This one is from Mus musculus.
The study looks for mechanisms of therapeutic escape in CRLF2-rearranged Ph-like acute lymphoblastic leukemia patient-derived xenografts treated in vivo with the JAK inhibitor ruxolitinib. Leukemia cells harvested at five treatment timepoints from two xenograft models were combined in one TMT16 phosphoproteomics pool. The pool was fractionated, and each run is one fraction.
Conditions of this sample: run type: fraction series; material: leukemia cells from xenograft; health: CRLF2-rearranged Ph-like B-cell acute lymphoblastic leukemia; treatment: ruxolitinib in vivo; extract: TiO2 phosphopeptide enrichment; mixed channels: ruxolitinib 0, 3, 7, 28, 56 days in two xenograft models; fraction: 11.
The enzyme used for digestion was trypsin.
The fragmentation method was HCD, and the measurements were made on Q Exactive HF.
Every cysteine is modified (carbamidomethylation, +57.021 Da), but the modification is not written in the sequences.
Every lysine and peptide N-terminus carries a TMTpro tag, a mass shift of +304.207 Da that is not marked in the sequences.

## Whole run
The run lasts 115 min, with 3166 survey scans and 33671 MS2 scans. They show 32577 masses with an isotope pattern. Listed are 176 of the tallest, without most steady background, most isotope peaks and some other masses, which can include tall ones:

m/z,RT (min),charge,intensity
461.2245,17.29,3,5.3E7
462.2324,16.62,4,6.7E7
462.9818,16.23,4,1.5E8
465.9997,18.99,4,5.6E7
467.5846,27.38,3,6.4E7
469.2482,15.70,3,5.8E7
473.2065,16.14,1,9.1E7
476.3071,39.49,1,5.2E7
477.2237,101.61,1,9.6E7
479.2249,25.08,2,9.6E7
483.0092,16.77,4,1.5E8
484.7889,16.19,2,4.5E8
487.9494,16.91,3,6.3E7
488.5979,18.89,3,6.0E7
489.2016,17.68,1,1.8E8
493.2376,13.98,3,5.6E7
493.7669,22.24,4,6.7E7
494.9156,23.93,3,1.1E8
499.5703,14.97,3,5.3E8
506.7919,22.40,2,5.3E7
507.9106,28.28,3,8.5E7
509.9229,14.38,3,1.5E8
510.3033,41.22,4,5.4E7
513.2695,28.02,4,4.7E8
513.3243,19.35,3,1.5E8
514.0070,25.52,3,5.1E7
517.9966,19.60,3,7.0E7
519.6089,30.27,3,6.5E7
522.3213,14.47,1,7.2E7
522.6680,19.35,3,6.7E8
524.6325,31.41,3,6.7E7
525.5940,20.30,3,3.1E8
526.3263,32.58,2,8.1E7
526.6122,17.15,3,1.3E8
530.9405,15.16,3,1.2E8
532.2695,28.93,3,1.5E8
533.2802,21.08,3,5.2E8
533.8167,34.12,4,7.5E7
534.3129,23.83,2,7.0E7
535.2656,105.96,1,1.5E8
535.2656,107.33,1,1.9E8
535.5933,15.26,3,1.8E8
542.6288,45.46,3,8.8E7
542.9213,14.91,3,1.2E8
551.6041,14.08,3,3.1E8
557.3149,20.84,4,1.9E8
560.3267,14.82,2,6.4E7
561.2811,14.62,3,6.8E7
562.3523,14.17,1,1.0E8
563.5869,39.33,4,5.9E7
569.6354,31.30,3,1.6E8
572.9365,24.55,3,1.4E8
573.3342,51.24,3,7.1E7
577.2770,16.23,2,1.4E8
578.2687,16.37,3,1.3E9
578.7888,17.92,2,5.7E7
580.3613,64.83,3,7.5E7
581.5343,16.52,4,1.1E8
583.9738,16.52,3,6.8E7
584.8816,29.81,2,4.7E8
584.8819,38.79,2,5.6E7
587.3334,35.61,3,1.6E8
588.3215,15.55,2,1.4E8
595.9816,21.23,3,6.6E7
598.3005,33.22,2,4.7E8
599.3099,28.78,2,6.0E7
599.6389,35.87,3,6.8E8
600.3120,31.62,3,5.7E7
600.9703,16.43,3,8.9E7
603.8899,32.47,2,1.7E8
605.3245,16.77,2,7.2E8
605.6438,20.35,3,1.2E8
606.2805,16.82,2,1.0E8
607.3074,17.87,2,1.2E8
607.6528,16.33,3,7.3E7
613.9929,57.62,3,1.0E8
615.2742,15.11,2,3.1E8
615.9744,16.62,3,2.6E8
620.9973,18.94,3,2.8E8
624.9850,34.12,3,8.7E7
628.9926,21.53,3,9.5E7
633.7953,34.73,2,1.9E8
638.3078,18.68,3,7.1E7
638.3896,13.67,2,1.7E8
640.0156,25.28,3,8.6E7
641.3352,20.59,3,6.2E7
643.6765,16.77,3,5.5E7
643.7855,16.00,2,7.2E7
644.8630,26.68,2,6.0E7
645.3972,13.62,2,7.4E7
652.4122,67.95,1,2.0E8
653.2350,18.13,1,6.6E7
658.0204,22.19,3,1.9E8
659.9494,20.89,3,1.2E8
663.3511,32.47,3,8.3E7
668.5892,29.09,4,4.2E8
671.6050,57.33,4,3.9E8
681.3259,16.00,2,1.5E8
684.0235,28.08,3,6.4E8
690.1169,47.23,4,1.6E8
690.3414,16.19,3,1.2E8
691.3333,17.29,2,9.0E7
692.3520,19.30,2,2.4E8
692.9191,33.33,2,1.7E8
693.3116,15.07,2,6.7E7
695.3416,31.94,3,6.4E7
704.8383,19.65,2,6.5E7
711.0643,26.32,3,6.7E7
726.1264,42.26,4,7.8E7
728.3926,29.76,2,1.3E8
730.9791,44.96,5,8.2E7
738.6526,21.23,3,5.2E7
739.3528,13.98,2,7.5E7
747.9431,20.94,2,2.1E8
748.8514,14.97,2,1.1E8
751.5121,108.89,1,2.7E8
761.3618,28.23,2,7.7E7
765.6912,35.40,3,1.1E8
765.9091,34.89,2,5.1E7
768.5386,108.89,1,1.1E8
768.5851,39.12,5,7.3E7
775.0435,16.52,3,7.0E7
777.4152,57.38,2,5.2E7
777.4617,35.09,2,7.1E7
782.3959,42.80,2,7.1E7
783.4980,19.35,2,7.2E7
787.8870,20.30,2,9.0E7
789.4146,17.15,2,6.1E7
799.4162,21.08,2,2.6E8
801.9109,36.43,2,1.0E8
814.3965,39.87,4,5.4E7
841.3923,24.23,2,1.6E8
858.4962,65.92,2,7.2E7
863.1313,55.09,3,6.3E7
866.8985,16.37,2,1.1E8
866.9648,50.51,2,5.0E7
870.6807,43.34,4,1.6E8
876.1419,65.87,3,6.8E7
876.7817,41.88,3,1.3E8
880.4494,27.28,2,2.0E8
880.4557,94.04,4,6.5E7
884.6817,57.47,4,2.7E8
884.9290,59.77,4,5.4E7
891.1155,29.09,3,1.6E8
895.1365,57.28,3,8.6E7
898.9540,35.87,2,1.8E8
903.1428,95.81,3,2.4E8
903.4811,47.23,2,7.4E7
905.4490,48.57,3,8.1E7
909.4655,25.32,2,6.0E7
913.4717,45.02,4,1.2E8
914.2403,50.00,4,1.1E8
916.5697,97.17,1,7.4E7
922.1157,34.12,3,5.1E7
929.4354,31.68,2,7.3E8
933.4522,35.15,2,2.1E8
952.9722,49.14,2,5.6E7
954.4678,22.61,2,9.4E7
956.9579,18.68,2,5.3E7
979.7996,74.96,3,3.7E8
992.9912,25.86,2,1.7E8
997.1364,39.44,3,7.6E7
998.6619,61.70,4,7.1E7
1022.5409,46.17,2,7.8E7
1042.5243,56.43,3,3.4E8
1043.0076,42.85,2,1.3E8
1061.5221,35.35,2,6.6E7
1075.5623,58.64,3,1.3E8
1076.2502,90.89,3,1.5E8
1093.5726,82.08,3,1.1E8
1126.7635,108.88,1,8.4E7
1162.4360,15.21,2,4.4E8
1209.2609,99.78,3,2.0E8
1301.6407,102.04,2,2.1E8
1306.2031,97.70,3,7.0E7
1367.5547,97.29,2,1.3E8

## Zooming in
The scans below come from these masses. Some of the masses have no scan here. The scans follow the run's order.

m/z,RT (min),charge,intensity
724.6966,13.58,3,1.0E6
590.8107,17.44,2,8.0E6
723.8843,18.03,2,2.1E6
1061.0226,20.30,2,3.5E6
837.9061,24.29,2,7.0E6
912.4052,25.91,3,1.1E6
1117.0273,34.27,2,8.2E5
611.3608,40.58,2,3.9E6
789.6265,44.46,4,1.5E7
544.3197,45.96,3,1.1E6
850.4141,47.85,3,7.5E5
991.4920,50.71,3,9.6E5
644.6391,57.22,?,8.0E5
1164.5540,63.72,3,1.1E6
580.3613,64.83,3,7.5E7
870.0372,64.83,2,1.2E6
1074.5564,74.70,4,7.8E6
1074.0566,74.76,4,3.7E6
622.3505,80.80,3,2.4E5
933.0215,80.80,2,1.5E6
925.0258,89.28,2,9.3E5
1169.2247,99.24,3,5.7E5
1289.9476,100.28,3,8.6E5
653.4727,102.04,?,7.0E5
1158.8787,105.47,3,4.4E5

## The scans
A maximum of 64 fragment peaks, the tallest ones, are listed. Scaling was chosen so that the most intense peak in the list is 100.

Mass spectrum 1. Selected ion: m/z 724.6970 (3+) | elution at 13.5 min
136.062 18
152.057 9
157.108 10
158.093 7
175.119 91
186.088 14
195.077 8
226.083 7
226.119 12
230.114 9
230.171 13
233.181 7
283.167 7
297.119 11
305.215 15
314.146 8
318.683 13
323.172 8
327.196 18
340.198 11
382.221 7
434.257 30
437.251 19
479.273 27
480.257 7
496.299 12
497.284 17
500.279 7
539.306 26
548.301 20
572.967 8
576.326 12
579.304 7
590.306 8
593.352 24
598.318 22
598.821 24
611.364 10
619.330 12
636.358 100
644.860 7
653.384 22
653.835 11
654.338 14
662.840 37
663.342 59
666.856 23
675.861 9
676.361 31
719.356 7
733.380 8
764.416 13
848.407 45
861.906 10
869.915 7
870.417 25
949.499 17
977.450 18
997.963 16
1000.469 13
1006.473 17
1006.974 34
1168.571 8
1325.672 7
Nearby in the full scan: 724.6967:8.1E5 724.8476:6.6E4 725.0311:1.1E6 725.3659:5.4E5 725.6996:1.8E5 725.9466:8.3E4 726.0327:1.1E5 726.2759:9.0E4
Leading candidate: ENQGDETQGQQPPQRR
Confidence: very high
Identified fragments: [(636.358, "y5-NH3"), (175.119, "y1"), (663.342, "y11(2+) M+1"), (848.407, "b5"), (662.840, "y11(2+)"), (676.361, "b3"), (434.257, "b1"), (479.273, "internal PPQR"), (539.306, "y4-NH3"), (598.821, "y10(2+) M+1"), (598.318, "y10(2+)"), (653.384, "y5"), (548.301, "b2"), (977.450, "b6"), (327.196, "y5(2+)"), (949.499, "y8-NH3"), (305.215, "cleaved tag"), (186.088, "internal QG"), (654.338, "y11-H2O(2+) M+1"), (318.683, "y5-NH3(2+)"), (764.416, "y6-NH3"), (226.119, "internal QP"), (653.835, "y11-H2O(2+)"), (157.108, "y1-H2O"), (230.114, "internal TQ"), (733.380, "b4"), (314.146, "internal QGQ"), (323.172, "internal QPP"), (869.915, "y15(2+)"), (158.093, "y1-NH3"), (382.221, "internal PQR")]

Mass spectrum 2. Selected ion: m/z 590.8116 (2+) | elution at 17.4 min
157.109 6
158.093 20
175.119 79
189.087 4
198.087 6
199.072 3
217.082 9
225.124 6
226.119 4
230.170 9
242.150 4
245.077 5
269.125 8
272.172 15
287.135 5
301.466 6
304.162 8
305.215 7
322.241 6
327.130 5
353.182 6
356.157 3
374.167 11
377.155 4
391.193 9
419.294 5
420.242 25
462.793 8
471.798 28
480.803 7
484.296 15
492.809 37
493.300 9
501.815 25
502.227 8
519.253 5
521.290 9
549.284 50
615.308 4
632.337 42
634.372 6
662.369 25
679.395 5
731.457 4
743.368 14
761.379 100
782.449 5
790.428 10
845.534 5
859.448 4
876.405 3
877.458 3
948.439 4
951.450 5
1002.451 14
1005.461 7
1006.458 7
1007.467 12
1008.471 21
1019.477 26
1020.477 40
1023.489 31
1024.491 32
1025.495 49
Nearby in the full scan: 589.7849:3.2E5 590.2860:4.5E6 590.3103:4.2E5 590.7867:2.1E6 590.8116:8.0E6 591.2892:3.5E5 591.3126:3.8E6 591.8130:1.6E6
Leading candidate: DELQSER
Confidence: very high
Identified fragments: [(761.379, "y6"), (175.119, "y1"), (549.284, "b2"), (632.337, "y5"), (420.242, "b1"), (662.369, "b3"), (158.093, "y1-NH3"), (743.368, "y6-H2O"), (374.167, "y3-NH3"), (790.428, "b4"), (521.290, "a2"), (217.082, "internal SE"), (391.193, "y3"), (502.227, "y4-NH3"), (304.162, "y2"), (305.215, "cleaved tag"), (157.109, "y1-H2O"), (634.372, "a3"), (519.253, "y4"), (287.135, "y2-NH3"), (859.448, "b5-H2O"), (242.150, "internal LQ"), (615.308, "y5-NH3"), (189.087, "internal SE-CO"), (877.458, "b5"), (199.072, "internal SE-H2O")]

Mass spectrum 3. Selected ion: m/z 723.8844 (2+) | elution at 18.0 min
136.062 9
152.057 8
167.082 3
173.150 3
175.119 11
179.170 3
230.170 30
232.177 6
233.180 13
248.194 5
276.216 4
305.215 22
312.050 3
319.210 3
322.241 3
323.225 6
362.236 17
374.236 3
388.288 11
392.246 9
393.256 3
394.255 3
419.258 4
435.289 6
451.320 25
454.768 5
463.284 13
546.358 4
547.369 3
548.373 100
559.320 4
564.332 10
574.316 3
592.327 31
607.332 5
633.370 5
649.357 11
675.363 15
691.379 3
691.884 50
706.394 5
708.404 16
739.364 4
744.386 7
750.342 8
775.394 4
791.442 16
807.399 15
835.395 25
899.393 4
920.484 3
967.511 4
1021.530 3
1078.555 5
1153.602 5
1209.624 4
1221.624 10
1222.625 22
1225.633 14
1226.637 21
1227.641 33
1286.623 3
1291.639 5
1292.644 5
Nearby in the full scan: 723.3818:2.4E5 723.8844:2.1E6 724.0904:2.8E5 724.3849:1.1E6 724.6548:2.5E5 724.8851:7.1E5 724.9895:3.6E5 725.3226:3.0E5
Leading candidate: GTEM[+15.9949]CPK
Confidence: very high
Identified fragments: [(548.373, "y2"), (691.884, "precursor-CH4SO(2+)"), (592.327, "b3"), (835.395, "b5-CH4SO"), (451.320, "y1"), (305.215, "cleaved tag"), (362.236, "b1"), (708.404, "y3"), (791.442, "y4-CH4SO"), (675.363, "b4-CH4SO"), (463.284, "b2"), (564.332, "a3"), (435.289, "a2"), (739.364, "b4"), (899.393, "b5"), (920.484, "y5-CH4SO"), (574.316, "b3-H2O"), (1021.530, "y6-CH4SO"), (691.379, "y3-NH3")]

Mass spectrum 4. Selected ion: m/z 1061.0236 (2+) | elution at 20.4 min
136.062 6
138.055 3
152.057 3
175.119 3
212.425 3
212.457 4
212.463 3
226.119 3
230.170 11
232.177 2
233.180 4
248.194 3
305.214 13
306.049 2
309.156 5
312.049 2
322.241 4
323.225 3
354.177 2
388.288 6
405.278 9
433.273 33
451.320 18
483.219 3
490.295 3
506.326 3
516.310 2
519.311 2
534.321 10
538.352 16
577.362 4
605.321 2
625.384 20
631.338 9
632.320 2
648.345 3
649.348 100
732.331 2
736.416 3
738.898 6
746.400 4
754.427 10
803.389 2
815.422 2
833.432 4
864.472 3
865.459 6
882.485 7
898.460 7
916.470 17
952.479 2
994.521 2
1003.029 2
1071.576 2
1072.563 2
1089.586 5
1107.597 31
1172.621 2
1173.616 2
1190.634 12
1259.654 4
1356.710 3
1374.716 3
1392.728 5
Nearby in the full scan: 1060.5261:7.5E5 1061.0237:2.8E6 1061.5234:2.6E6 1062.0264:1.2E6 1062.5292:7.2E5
Leading candidate: QTDPST[+79.9663]PQQESSK
Confidence: very high
Identified fragments: [(649.348, "b3"), (433.273, "b1"), (1107.597, "y7"), (625.384, "y3"), (451.320, "y1"), (916.470, "b6-H3PO4"), (538.352, "y2"), (305.214, "cleaved tag"), (1190.634, "y8-H3PO4"), (754.427, "y4"), (534.321, "b2"), (405.278, "a1"), (631.338, "b3-H2O"), (882.485, "y5"), (865.459, "y5-NH3"), (1089.586, "y7-H2O"), (833.432, "b5"), (746.400, "b4"), (736.416, "y4-H2O"), (226.119, "internal PQ"), (506.326, "a2"), (483.219, "internal PQQE"), (864.472, "y5-H2O"), (1374.716, "y10-H3PO4"), (354.177, "internal PQQ"), (516.310, "b2-H2O"), (815.422, "b5-H2O"), (632.320, "b3-NH3")]

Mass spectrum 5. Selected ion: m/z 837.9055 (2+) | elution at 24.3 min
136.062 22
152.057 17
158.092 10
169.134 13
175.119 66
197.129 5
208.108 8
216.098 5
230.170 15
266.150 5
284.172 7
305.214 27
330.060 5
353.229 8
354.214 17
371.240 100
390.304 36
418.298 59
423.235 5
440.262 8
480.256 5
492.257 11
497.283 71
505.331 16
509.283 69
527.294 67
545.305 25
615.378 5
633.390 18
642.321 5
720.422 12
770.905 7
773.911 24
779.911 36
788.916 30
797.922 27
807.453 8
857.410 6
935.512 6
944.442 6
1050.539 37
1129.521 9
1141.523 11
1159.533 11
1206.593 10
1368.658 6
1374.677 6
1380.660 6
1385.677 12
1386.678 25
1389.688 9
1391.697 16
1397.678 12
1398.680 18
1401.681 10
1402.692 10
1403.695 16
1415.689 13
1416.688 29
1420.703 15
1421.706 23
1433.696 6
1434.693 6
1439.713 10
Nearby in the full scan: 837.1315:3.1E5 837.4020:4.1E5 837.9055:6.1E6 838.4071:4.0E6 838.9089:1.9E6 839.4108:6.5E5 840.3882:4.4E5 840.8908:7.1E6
Leading candidate: LSQSSQDSS[+79.9663]PVR
Confidence: very high
Identified fragments: [(371.240, "y3"), (527.294, "y5-H3PO4"), (175.119, "y1"), (418.298, "b1"), (1050.539, "b7"), (390.304, "a1"), (788.916, "precursor-H3PO4(2+)"), (305.214, "cleaved tag"), (633.390, "b3"), (354.214, "y3-NH3"), (505.331, "b2"), (169.134, "internal PV-CO"), (720.422, "b4"), (1159.533, "y11-H3PO4"), (1206.593, "b9-H3PO4"), (158.092, "y1-NH3"), (440.262, "y4-H3PO4"), (353.229, "y3-H2O"), (807.453, "b5"), (935.512, "b6"), (857.410, "y8-H3PO4"), (944.442, "y9-H3PO4"), (642.321, "y6-H3PO4"), (197.129, "internal PV"), (615.378, "b3-H2O"), (216.098, "internal SQ")]

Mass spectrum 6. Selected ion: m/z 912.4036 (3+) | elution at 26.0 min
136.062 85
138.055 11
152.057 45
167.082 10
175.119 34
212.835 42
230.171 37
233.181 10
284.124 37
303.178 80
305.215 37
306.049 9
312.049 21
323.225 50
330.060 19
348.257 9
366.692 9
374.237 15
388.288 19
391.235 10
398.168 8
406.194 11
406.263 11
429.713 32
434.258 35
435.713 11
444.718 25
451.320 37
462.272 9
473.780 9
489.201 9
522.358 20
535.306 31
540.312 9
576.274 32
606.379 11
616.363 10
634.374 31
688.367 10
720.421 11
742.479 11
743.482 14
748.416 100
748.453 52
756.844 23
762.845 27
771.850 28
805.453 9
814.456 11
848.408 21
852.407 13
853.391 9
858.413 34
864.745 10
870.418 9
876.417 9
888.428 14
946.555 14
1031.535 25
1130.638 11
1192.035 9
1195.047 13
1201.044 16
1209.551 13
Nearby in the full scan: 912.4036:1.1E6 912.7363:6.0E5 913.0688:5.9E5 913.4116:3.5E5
Leading candidate: ETVNPADAAGM[+15.9949]GAEDSS[+79.9663]RGSEQR
Confidence: low
Other candidates: ETVNPADAAGM[+15.9949]GAEDS[+79.9663]SRGSEQR [low]
Identified fragments (top candidate): [(748.416, "b4"), (303.178, "y2"), (305.215, "cleaved tag"), (284.124, "internal PAD"), (434.258, "b1"), (175.119, "y1"), (576.274, "y5"), (634.374, "b3"), (535.306, "b2"), (1031.535, "b7"), (444.718, "y8-H3PO4(2+)"), (888.428, "y8-H3PO4"), (406.263, "a1"), (720.421, "a4"), (606.379, "a3"), (616.363, "b3-H2O"), (366.692, "y6(2+)"), (398.168, "internal NPAD")]

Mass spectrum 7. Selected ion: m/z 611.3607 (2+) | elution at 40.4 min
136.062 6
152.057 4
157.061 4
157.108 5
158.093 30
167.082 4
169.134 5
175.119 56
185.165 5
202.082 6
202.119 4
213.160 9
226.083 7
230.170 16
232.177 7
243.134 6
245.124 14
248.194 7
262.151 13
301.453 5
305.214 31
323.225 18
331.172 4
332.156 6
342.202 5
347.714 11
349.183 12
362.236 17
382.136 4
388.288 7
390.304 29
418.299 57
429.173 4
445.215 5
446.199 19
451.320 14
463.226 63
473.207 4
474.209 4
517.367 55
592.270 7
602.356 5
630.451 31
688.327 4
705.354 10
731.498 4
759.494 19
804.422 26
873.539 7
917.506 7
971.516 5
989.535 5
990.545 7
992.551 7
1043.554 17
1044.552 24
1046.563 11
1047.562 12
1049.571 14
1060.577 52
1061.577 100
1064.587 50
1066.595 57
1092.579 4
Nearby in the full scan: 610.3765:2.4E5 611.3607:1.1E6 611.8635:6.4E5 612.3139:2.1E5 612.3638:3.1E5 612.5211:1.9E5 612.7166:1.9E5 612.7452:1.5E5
Leading candidate: IVLENSSR
Confidence: very high
Identified fragments: [(463.226, "y4"), (418.299, "b1"), (175.119, "y1"), (517.367, "b2"), (305.214, "cleaved tag"), (630.451, "b3"), (158.093, "y1-NH3"), (390.304, "a1"), (804.422, "y7"), (446.199, "y4-NH3"), (759.494, "b4"), (245.124, "y2-NH3"), (262.151, "y2"), (349.183, "y3"), (705.354, "y6"), (213.160, "internal VL"), (592.270, "y5"), (873.539, "b5"), (202.082, "internal NS"), (332.156, "y3-NH3"), (243.134, "internal LE"), (185.165, "internal VL-CO"), (602.356, "precursor-H2O(2+)"), (157.108, "y1-H2O"), (342.202, "internal VLE"), (445.215, "y4-H2O"), (331.172, "y3-H2O"), (688.327, "y6-NH3"), (731.498, "a4")]

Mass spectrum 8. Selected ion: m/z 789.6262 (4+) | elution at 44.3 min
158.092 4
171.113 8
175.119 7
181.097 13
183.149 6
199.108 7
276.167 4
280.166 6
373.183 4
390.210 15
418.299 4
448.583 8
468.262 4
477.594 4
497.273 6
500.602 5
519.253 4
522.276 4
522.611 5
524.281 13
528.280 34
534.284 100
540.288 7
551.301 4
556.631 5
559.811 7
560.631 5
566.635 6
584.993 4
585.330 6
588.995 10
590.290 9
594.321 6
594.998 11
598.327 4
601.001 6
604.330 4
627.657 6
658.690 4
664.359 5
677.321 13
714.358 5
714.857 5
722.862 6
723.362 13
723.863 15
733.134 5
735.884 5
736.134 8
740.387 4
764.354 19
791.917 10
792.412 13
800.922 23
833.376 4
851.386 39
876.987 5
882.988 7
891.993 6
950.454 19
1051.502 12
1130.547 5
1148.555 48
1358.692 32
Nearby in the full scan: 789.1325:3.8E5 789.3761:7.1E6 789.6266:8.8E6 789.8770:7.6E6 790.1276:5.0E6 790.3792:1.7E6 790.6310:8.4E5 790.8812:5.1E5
Leading candidate: LREQGTES[+79.9663]RSST[+79.9663]PLPTVSSSAENTR via the M+1 peak
Confidence: very low
Other candidates: LREQGTESRS[+79.9663]ST[+79.9663]PLPTVSSSAENTR via the M+1 peak [very low]; LREQGTES[+79.9663]RSS[+79.9663]TPLPTVSSSAENTR via the M+1 peak [very low]; LREQGTESRSS[+79.9663]T[+79.9663]PLPTVSSSAENTR via the M+1 peak [very low]
Identified fragments (top candidate): [(1148.555, "y11"), (851.386, "y8"), (1358.692, "y13"), (950.454, "y9"), (764.354, "y7"), (390.210, "y3"), (677.321, "y6"), (1051.502, "y10"), (590.290, "y5"), (175.119, "y1"), (559.811, "b7(2+)"), (594.321, "b8-H3PO4(2+)"), (1130.547, "y11-H2O"), (276.167, "y2"), (373.183, "y3-NH3"), (158.092, "y1-NH3"), (833.376, "y8-H2O"), (519.253, "y4"), (551.301, "b7-NH3(2+)"), (418.299, "b1")]

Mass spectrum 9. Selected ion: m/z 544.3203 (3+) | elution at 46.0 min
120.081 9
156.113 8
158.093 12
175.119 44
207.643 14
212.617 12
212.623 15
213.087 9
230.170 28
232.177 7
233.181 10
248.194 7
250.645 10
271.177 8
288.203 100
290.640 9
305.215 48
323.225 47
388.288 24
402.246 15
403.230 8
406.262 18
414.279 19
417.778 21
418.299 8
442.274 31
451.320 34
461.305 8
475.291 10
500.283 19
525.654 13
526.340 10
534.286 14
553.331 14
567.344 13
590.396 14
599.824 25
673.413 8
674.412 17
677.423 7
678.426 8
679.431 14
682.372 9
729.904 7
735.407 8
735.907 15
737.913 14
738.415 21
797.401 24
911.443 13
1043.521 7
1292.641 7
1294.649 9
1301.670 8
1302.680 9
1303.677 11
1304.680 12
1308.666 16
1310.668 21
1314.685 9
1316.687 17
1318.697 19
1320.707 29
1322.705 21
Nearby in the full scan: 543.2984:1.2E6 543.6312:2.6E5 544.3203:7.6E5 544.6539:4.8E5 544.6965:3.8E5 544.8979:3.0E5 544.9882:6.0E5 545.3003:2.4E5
Leading candidate: TFEDNIRK
Confidence: very high
Identified fragments: [(305.215, "cleaved tag"), (451.320, "y1"), (797.401, "b4"), (417.778, "y4(2+)"), (406.262, "b1"), (590.396, "y2-NH3"), (553.331, "b2"), (911.443, "b5"), (475.291, "y5(2+)"), (682.372, "b3"), (120.081, "Imm-F")]

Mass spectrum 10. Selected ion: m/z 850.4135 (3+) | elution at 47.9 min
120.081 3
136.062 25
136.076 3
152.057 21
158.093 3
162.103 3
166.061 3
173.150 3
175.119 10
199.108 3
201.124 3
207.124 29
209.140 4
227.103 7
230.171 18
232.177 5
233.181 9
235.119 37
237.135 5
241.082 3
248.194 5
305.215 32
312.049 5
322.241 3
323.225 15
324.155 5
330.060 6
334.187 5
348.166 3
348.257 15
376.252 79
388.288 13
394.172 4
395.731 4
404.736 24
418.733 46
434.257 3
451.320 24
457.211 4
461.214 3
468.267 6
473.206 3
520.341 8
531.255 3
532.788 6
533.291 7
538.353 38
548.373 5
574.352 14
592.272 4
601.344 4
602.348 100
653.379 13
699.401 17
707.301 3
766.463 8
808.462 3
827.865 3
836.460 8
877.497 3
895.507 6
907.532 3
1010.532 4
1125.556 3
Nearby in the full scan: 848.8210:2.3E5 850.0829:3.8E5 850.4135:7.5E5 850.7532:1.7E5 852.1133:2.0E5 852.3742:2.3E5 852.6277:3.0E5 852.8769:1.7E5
Leading candidate: no peptide assigned

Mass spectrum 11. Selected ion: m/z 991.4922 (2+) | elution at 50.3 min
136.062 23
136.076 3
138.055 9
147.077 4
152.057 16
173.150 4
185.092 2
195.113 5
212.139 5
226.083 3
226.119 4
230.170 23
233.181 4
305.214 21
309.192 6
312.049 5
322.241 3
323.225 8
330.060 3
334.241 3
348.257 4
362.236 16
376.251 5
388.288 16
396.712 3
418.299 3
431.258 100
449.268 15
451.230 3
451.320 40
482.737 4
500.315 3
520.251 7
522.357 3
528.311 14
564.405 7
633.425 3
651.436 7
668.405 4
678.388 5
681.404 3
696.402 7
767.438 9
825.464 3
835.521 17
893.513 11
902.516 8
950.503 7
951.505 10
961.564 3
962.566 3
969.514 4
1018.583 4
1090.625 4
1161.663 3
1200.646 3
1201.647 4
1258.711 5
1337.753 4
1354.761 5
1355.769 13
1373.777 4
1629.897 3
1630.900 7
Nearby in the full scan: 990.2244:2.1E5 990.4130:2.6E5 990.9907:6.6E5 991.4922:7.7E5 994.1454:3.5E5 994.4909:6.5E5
Leading candidate: GS[+79.9663]PPAAGGS[+79.9663]PSSLK via the M+1 peak
Confidence: low
Identified fragments: [(431.258, "b2-H3PO4"), (451.320, "y1"), (305.214, "cleaved tag"), (835.521, "y5"), (362.236, "b1"), (528.311, "b3-H3PO4"), (1355.769, "y12-H3PO4 M+1"), (767.438, "b6-H3PO4"), (651.436, "y3"), (696.402, "b5-H3PO4"), (564.405, "y2"), (195.113, "internal PP"), (1354.761, "y12-H3PO4"), (1018.583, "y8-H3PO4"), (334.241, "a1"), (633.425, "y3-H2O"), (962.566, "y7-H3PO4 M+1"), (961.564, "y7-H3PO4"), (451.230, "internal PPAAGG"), (185.092, "internal PS")]

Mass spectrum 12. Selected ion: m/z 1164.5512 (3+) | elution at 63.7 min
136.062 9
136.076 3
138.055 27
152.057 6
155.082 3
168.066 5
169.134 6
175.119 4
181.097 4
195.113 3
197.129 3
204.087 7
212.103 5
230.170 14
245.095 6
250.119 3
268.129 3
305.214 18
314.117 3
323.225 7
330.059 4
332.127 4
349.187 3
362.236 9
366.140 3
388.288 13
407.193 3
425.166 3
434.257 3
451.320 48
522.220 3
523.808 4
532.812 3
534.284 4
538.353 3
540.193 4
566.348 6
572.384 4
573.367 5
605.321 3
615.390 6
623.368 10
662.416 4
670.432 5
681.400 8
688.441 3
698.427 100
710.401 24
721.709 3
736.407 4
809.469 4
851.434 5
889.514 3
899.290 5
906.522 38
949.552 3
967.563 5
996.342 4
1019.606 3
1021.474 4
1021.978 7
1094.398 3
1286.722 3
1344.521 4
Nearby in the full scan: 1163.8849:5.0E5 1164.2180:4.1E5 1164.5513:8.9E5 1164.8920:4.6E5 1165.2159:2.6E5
Leading candidate: GPRTPPGPPPPDDDEDDPM[+15.9949]S[+79.9663]LPVSGDK via the M+2 peak
Confidence: low
Other candidates: GPRT[+79.9663]PPGPPPPDDDEDDPM[+15.9949]SLPVSGDK via the M+2 peak [very low]
Identified fragments (top candidate): [(698.427, "b4-H2O"), (451.320, "y1"), (906.522, "y6"), (710.401, "y4"), (305.214, "cleaved tag"), (623.368, "y3"), (362.236, "b1"), (1021.978, "b17-H2O(2+) M+1"), (169.134, "internal PV-CO"), (615.390, "b3"), (566.348, "y2"), (245.095, "internal PM[+15.9949]"), (967.563, "b7"), (540.193, "internal PPDDD"), (1021.474, "b17-H2O(2+)"), (523.808, "b8-H2O(2+)"), (809.469, "y5"), (522.220, "internal PPPDD"), (425.166, "internal PPDD"), (349.187, "internal PPGP"), (532.812, "b8(2+)"), (195.113, "internal PP"), (949.552, "b7-H2O"), (1019.606, "y7"), (155.082, "internal PG"), (407.193, "internal PPPD"), (197.129, "internal PV")]

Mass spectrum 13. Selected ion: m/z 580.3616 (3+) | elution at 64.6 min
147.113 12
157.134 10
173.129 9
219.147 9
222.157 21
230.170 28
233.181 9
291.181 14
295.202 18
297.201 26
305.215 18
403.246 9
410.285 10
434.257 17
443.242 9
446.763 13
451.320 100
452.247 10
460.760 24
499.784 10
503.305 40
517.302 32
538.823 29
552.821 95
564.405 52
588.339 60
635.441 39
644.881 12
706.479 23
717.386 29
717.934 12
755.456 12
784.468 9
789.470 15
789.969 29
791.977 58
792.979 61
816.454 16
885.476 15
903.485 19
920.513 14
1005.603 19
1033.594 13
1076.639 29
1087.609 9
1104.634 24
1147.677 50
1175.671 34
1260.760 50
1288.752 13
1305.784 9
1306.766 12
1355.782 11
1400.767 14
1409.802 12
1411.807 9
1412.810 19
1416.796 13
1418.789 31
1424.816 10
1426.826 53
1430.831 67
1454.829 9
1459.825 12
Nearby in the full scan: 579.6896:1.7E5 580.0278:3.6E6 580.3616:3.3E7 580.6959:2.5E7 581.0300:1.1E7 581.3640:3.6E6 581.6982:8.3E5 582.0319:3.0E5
Leading candidate: ERSGVSLAALK
Confidence: very high
Identified fragments: [(451.320, "y1"), (552.821, "b8(2+)"), (588.339, "b9(2+)"), (564.405, "y2"), (1147.677, "a9"), (1260.760, "a10"), (635.441, "y3"), (1175.671, "b9"), (517.302, "b7(2+)"), (717.386, "b4-NH3"), (1076.639, "a8"), (460.760, "b6(2+)"), (1104.634, "b8"), (706.479, "y4"), (903.485, "b6-NH3"), (1005.603, "a7"), (305.215, "cleaved tag"), (434.257, "b1"), (816.454, "b5-NH3"), (920.513, "b6"), (1288.752, "b10"), (1033.594, "b7"), (644.881, "b10(2+)"), (452.247, "b6-NH3(2+)"), (410.285, "y5(2+)"), (1087.609, "b8-NH3")]

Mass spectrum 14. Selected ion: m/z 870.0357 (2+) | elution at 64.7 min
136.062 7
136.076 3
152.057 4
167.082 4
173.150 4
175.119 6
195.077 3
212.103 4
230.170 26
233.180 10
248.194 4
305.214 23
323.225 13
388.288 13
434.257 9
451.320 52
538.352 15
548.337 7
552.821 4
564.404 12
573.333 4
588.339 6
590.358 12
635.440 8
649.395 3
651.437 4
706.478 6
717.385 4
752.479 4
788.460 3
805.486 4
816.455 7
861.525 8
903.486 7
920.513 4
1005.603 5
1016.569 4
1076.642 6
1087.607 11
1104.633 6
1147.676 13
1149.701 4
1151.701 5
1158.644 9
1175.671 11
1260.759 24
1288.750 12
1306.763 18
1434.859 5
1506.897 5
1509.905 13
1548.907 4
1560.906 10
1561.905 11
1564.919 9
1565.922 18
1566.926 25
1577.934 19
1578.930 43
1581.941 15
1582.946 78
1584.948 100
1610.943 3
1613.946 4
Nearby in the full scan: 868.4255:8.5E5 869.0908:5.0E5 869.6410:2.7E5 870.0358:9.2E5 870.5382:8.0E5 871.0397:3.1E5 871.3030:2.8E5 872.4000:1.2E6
The same neutral mass as scan 13, in a different charge state and at about the same time. Shared peaks include that scan's b8(2+), b9, b9(2+), b10, y1, y2, y3 and y4.
Leading candidate: ERSGVSLAALK
Confidence: very high
Identified fragments: [(451.320, "y1"), (1260.759, "a10"), (305.214, "cleaved tag"), (1147.676, "a9"), (590.358, "b2"), (564.404, "y2"), (1288.750, "b10"), (1175.671, "b9"), (1087.607, "b8-NH3"), (434.257, "b1"), (1158.644, "b9-NH3"), (861.525, "precursor-NH3(2+)"), (635.440, "y3"), (903.486, "b6-NH3"), (816.455, "b5-NH3"), (1104.633, "b8"), (706.478, "y4"), (1076.642, "a8"), (588.339, "b9(2+)"), (717.385, "b4-NH3"), (552.821, "b8(2+)"), (920.513, "b6"), (1016.569, "b7-NH3"), (573.333, "b2-NH3"), (649.395, "a3")]

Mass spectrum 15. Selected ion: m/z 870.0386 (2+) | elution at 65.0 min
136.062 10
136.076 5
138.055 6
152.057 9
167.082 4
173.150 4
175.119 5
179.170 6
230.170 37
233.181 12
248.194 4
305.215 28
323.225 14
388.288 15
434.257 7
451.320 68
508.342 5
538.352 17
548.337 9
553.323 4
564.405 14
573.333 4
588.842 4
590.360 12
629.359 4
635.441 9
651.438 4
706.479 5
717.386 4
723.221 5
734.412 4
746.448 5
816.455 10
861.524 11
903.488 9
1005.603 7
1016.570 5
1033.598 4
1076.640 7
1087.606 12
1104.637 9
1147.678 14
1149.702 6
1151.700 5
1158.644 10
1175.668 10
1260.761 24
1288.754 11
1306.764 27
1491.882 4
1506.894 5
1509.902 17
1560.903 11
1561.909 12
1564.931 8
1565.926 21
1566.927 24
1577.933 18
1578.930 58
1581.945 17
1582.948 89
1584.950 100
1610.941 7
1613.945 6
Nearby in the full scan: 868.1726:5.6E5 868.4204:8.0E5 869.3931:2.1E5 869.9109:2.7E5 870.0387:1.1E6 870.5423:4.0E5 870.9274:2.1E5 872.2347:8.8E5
Same neutral mass as scan 13, in a different charge state and at about the same time. Shared peaks include that scan's b7, b8, b9, b10, y1, y2, y3 and y4.
Leading candidate: ERSGVSLAALK
Confidence: very high
Identified fragments: [(451.320, "y1"), (305.215, "cleaved tag"), (1260.761, "a10"), (564.405, "y2"), (1147.678, "a9"), (1087.606, "b8-NH3"), (590.360, "b2"), (1288.754, "b10"), (861.524, "precursor-NH3(2+)"), (1158.644, "b9-NH3"), (816.455, "b5-NH3"), (1175.668, "b9"), (903.488, "b6-NH3"), (635.441, "y3"), (1104.637, "b8"), (434.257, "b1"), (1076.640, "a8"), (1005.603, "a7"), (1016.570, "b7-NH3"), (706.479, "y4"), (717.386, "b4-NH3"), (1033.598, "b7"), (573.333, "b2-NH3"), (734.412, "b4")]

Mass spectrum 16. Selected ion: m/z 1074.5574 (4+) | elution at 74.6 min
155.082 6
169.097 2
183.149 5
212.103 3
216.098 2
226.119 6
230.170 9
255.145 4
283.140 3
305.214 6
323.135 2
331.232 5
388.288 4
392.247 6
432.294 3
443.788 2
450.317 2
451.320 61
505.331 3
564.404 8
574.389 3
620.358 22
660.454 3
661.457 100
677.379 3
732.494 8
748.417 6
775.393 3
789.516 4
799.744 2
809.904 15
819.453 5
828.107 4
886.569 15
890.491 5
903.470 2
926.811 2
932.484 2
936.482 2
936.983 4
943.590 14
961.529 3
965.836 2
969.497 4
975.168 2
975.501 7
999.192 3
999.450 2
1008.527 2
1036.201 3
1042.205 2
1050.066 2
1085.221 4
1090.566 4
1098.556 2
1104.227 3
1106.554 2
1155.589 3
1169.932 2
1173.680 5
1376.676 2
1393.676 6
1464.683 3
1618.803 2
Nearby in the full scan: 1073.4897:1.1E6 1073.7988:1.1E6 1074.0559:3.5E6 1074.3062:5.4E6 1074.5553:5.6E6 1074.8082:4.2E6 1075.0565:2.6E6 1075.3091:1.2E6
Leading candidate: SLDGAAAAESTDRS[+79.9663]PRPTSAPAIAQSQVTEGPGAPIK via the M+2 peak
Confidence: high
Identified fragments: [(661.457, "y3"), (451.320, "y1"), (620.358, "b3"), (886.569, "y6"), (809.904, "b14-H3PO4(2+)"), (943.590, "y7"), (732.494, "y4"), (564.404, "y2"), (155.082, "internal GP"), (392.247, "b1"), (305.214, "cleaved tag"), (748.417, "b5"), (1393.676, "b12"), (226.119, "internal PGA"), (819.453, "b6"), (331.232, "y3(2+)"), (890.491, "b7"), (1173.680, "y9"), (1090.566, "b9"), (789.516, "y5"), (936.983, "b16-H3PO4(2+) M+1"), (283.140, "internal GPGA"), (677.379, "b4"), (505.331, "b2"), (961.529, "b8"), (212.103, "internal GPG"), (775.393, "b13(2+)"), (443.788, "y6(2+)"), (936.482, "b16-H3PO4(2+)"), (216.098, "internal QS"), (1618.803, "b14-H3PO4"), (169.097, "internal AP")]

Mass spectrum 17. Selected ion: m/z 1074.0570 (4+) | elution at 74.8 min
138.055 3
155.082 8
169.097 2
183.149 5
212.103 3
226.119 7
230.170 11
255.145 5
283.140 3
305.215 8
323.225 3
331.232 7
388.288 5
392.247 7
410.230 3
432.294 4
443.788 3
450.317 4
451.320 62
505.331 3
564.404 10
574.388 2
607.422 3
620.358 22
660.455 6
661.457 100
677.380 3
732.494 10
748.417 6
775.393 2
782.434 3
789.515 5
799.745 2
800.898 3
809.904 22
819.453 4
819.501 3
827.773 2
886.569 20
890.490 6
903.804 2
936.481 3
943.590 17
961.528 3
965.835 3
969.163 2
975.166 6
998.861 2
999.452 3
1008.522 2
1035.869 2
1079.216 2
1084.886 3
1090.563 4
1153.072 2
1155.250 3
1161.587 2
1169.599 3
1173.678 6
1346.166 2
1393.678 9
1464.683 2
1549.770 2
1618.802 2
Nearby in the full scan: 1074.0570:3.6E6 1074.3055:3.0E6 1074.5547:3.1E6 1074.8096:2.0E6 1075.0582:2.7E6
Leading candidate: SLDGAAAAESTDRS[+79.9663]PRPTSAPAIAQSQVTEGPGAPIK
Confidence: very high
Identified fragments: [(661.457, "y3"), (451.320, "y1"), (809.904, "b14-H3PO4(2+)"), (620.358, "b3"), (886.569, "y6"), (943.590, "y7"), (732.494, "y4"), (564.404, "y2"), (1393.678, "b12"), (305.215, "cleaved tag"), (155.082, "internal GP"), (392.247, "b1"), (226.119, "internal PGA"), (331.232, "y3(2+)"), (890.490, "b7"), (748.417, "b5"), (1173.678, "y9"), (789.515, "y5"), (819.453, "b6"), (1090.563, "b9"), (961.528, "b8"), (505.331, "b2"), (283.140, "internal GPGA"), (936.481, "b16-H3PO4(2+)"), (443.788, "y6(2+)"), (677.380, "b4"), (212.103, "internal GPG"), (1549.770, "b13"), (1618.802, "b14-H3PO4"), (169.097, "internal AP"), (775.393, "b13(2+)")]

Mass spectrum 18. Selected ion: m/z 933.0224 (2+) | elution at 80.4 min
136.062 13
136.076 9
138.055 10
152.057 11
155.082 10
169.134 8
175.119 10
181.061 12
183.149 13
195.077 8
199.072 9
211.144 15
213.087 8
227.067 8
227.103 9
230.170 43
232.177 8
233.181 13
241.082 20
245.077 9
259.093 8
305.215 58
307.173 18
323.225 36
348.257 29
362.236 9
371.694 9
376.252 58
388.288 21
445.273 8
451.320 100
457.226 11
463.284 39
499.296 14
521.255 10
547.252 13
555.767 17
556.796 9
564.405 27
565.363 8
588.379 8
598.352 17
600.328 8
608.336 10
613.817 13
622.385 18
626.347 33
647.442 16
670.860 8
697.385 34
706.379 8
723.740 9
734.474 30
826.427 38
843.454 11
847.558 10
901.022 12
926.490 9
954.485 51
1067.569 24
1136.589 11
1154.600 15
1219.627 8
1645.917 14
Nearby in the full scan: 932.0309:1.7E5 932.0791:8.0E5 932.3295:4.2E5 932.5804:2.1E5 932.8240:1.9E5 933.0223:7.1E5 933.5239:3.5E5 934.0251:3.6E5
Leading candidate: ASYAEQLSM[+15.9949]LK
Confidence: very high
Identified fragments: [(451.320, "y1"), (305.215, "cleaved tag"), (376.252, "b1"), (954.485, "b6"), (463.284, "b2"), (826.427, "b5"), (697.385, "b4"), (626.347, "b3"), (734.474, "y4-CH4SO"), (348.257, "a1"), (564.405, "y2"), (1067.569, "b7"), (598.352, "a3"), (647.442, "y3-CH4SO"), (1154.600, "b8"), (901.022, "precursor-CH4SO(2+)"), (1136.589, "b8-H2O"), (847.558, "y5-CH4SO"), (608.336, "b3-H2O"), (926.490, "a6"), (136.076, "Imm-Y"), (445.273, "b2-H2O")]

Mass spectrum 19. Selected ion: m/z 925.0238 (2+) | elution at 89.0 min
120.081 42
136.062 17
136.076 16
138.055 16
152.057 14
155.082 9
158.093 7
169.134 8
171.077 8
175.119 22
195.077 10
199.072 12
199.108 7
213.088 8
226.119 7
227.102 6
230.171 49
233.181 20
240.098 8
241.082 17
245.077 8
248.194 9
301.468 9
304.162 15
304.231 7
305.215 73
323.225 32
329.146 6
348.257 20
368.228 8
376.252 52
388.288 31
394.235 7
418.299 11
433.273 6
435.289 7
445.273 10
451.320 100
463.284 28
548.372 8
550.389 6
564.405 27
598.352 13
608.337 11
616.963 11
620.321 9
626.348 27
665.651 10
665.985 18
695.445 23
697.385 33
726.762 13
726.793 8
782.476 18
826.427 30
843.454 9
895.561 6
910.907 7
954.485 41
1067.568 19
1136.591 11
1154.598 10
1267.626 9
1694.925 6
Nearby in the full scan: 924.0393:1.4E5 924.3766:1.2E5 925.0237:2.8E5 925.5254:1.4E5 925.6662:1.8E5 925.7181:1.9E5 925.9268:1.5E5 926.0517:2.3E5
Against scan 18, the neutral mass is about 16.00 Da lighter. Recurring here: that scan's b3, b4, b5, b6, b7, b8, y1 and y2.
Leading candidate: ASYAEQLSMLK
Confidence: very high
Identified fragments: [(451.320, "y1"), (305.215, "cleaved tag"), (376.252, "b1"), (954.485, "b6"), (697.385, "b4"), (826.427, "b5"), (463.284, "b2"), (564.405, "y2"), (626.348, "b3"), (695.445, "y3"), (348.257, "a1"), (1067.568, "b7"), (782.476, "y4"), (136.076, "Imm-Y"), (598.352, "a3"), (1136.591, "b8-H2O"), (608.337, "b3-H2O"), (1154.598, "b8"), (445.273, "b2-H2O"), (1267.626, "b9-H2O"), (435.289, "a2"), (329.146, "internal AEQ"), (895.561, "y5")]

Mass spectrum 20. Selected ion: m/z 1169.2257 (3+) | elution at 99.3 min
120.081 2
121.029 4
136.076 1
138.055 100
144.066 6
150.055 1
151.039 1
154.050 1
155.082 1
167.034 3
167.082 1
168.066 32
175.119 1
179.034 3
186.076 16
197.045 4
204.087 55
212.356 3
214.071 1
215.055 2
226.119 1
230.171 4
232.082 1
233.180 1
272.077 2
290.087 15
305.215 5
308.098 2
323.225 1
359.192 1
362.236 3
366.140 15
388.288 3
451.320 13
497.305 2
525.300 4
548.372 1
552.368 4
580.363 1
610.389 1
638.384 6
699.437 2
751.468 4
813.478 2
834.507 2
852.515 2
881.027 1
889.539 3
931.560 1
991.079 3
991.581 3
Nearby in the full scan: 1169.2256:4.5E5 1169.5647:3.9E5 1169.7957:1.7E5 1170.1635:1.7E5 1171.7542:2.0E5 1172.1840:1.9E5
Leading candidate: GYLLTLN[+1726.5926]FTK via the M+1 peak
Confidence: high
Identified fragments: [(138.055, "ox HexNAc fragment"), (204.087, "ox HexNAc"), (168.066, "ox HexNAc-2H2O"), (186.076, "ox HexNAc-H2O"), (366.140, "ox HexHexNAc"), (290.087, "ox NeuGc-H2O"), (451.320, "y1"), (144.066, "ox HexNAc fragment"), (638.384, "b3"), (305.215, "cleaved tag"), (751.468, "b4"), (525.300, "b2"), (552.368, "y2"), (991.581, "Y1(2+) M+1"), (889.539, "Y0(2+)"), (362.236, "b1"), (991.079, "Y1(2+)"), (852.515, "b5"), (308.098, "ox NeuGc"), (120.081, "Imm-F"), (699.437, "y3"), (497.305, "a2"), (834.507, "b5-H2O"), (813.478, "y4"), (610.389, "a3"), (136.076, "Imm-Y")]

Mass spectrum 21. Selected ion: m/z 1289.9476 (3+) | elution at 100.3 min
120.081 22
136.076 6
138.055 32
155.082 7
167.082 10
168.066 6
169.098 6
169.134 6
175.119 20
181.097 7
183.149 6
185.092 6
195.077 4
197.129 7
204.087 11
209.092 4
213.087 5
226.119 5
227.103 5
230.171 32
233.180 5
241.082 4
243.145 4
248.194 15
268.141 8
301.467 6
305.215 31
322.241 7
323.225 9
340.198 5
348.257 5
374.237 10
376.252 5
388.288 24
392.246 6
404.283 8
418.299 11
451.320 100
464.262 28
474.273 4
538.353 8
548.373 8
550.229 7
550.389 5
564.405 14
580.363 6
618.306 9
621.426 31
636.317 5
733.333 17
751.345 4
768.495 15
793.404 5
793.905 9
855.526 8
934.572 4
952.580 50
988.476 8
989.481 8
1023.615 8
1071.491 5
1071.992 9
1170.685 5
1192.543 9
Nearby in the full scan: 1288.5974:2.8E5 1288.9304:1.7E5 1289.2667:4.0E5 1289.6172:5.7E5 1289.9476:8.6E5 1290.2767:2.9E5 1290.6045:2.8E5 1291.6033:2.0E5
Leading candidate: SEDDS[+79.9663]AKFDS[+79.9663]NEEDTASVFAPSFGLK via the M+2 peak
Confidence: very low
Other candidates: SEDDS[+79.9663]AKFDSNEEDTAS[+79.9663]VFAPSFGLK via the M+2 peak [very low]; SEDDS[+79.9663]AKFDSNEEDT[+79.9663]ASVFAPSFGLK via the M+2 peak [very low]
Identified fragments (top candidate): [(451.320, "y1"), (952.580, "y6"), (621.426, "y3"), (305.215, "cleaved tag"), (120.081, "Imm-F"), (733.333, "b4-H2O"), (768.495, "y4"), (564.405, "y2"), (167.082, "internal PS-H2O"), (618.306, "b3-H2O"), (793.905, "b9-H3PO4(2+) M+1"), (1023.615, "y7"), (855.526, "y5"), (185.092, "internal PS"), (392.246, "b1"), (169.098, "internal AP"), (636.317, "b3"), (1170.685, "y8"), (793.404, "b9-H3PO4(2+)"), (751.345, "b4"), (934.572, "y6-H2O")]

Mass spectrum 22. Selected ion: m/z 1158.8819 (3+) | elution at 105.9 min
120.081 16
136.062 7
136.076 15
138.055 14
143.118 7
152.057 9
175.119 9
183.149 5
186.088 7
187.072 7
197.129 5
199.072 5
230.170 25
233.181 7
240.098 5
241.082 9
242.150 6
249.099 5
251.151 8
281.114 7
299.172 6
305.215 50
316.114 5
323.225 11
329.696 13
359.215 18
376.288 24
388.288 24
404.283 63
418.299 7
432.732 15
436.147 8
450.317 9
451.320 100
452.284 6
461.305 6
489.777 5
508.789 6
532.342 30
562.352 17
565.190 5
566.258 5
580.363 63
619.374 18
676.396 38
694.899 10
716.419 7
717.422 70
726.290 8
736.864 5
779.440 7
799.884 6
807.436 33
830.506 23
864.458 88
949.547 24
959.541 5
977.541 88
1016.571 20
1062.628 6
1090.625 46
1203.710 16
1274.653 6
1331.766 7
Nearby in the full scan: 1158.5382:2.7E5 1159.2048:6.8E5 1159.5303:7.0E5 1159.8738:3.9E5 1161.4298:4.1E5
Leading candidate: VQSGMGLILQGYES[+79.9663]GS[+79.9663]EEEGEIHEK
Confidence: low
Other candidates: VQSGMGLILQGY[+79.9663]ESGS[+79.9663]EEEGEIHEK [very low]; VQSGMGLILQGY[+79.9663]ES[+79.9663]GSEEEGEIHEK [very low]
Identified fragments (top candidate): [(451.320, "y1"), (864.458, "b6"), (977.541, "b7"), (717.422, "y3"), (580.363, "y2"), (404.283, "b1"), (305.215, "cleaved tag"), (1090.625, "b8"), (676.396, "b4"), (807.436, "b5"), (532.342, "b2"), (376.288, "a1"), (949.547, "a7"), (830.506, "y4"), (1016.571, "y6"), (359.215, "y3(2+)"), (619.374, "b3"), (562.352, "y2-H2O"), (1203.710, "b9"), (136.076, "Imm-Y"), (251.151, "internal IH"), (779.440, "a5"), (1331.766, "b10"), (187.072, "internal EG"), (186.088, "internal QG"), (299.172, "internal LQG"), (508.789, "y6(2+)"), (1062.628, "a8"), (242.150, "internal LQ"), (1274.653, "y8"), (736.864, "y10-H3PO4(2+)"), (316.114, "internal EEG"), (959.541, "y5")]

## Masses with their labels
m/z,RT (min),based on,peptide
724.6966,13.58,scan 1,ENQGDETQGQQPPQRR
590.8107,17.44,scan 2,DELQSER
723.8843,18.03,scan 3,GTEM[+15.9949]CPK
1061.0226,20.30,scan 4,QTDPST[+79.9663]PQQESSK
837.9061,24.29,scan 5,LSQSSQDSS[+79.9663]PVR
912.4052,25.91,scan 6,ETVNPADAAGM[+15.9949]GAEDSS[+79.9663]RGSEQR (site uncertain)
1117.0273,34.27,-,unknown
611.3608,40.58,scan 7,IVLENSSR
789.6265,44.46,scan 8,LREQGTES[+79.9663]RSST[+79.9663]PLPTVSSSAENTR via the M+1 peak (only a guess)
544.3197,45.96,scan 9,TFEDNIRK
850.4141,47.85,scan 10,unknown
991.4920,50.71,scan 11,GS[+79.9663]PPAAGGS[+79.9663]PSSLK via the M+1 peak (uncertain)
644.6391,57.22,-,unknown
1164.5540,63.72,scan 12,GPRTPPGPPPPDDDEDDPM[+15.9949]S[+79.9663]LPVSGDK via the M+2 peak (only a guess)
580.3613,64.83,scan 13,ERSGVSLAALK
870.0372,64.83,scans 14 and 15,ERSGVSLAALK
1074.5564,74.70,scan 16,SLDGAAAAESTDRS[+79.9663]PRPTSAPAIAQSQVTEGPGAPIK via the M+2 peak
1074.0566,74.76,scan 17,SLDGAAAAESTDRS[+79.9663]PRPTSAPAIAQSQVTEGPGAPIK
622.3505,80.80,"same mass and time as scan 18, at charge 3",ASYAEQLSM[+15.9949]LK
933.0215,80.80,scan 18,ASYAEQLSM[+15.9949]LK
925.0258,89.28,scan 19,ASYAEQLSMLK
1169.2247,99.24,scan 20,GYLLTLN[+1726.5926]FTK via the M+1 peak
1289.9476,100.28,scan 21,SEDDS[+79.9663]AKFDS[+79.9663]NEEDTASVFAPSFGLK via the M+2 peak (site uncertain)
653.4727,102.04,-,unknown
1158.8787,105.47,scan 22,VQSGMGLILQGYES[+79.9663]GS[+79.9663]EEEGEIHEK (site uncertain)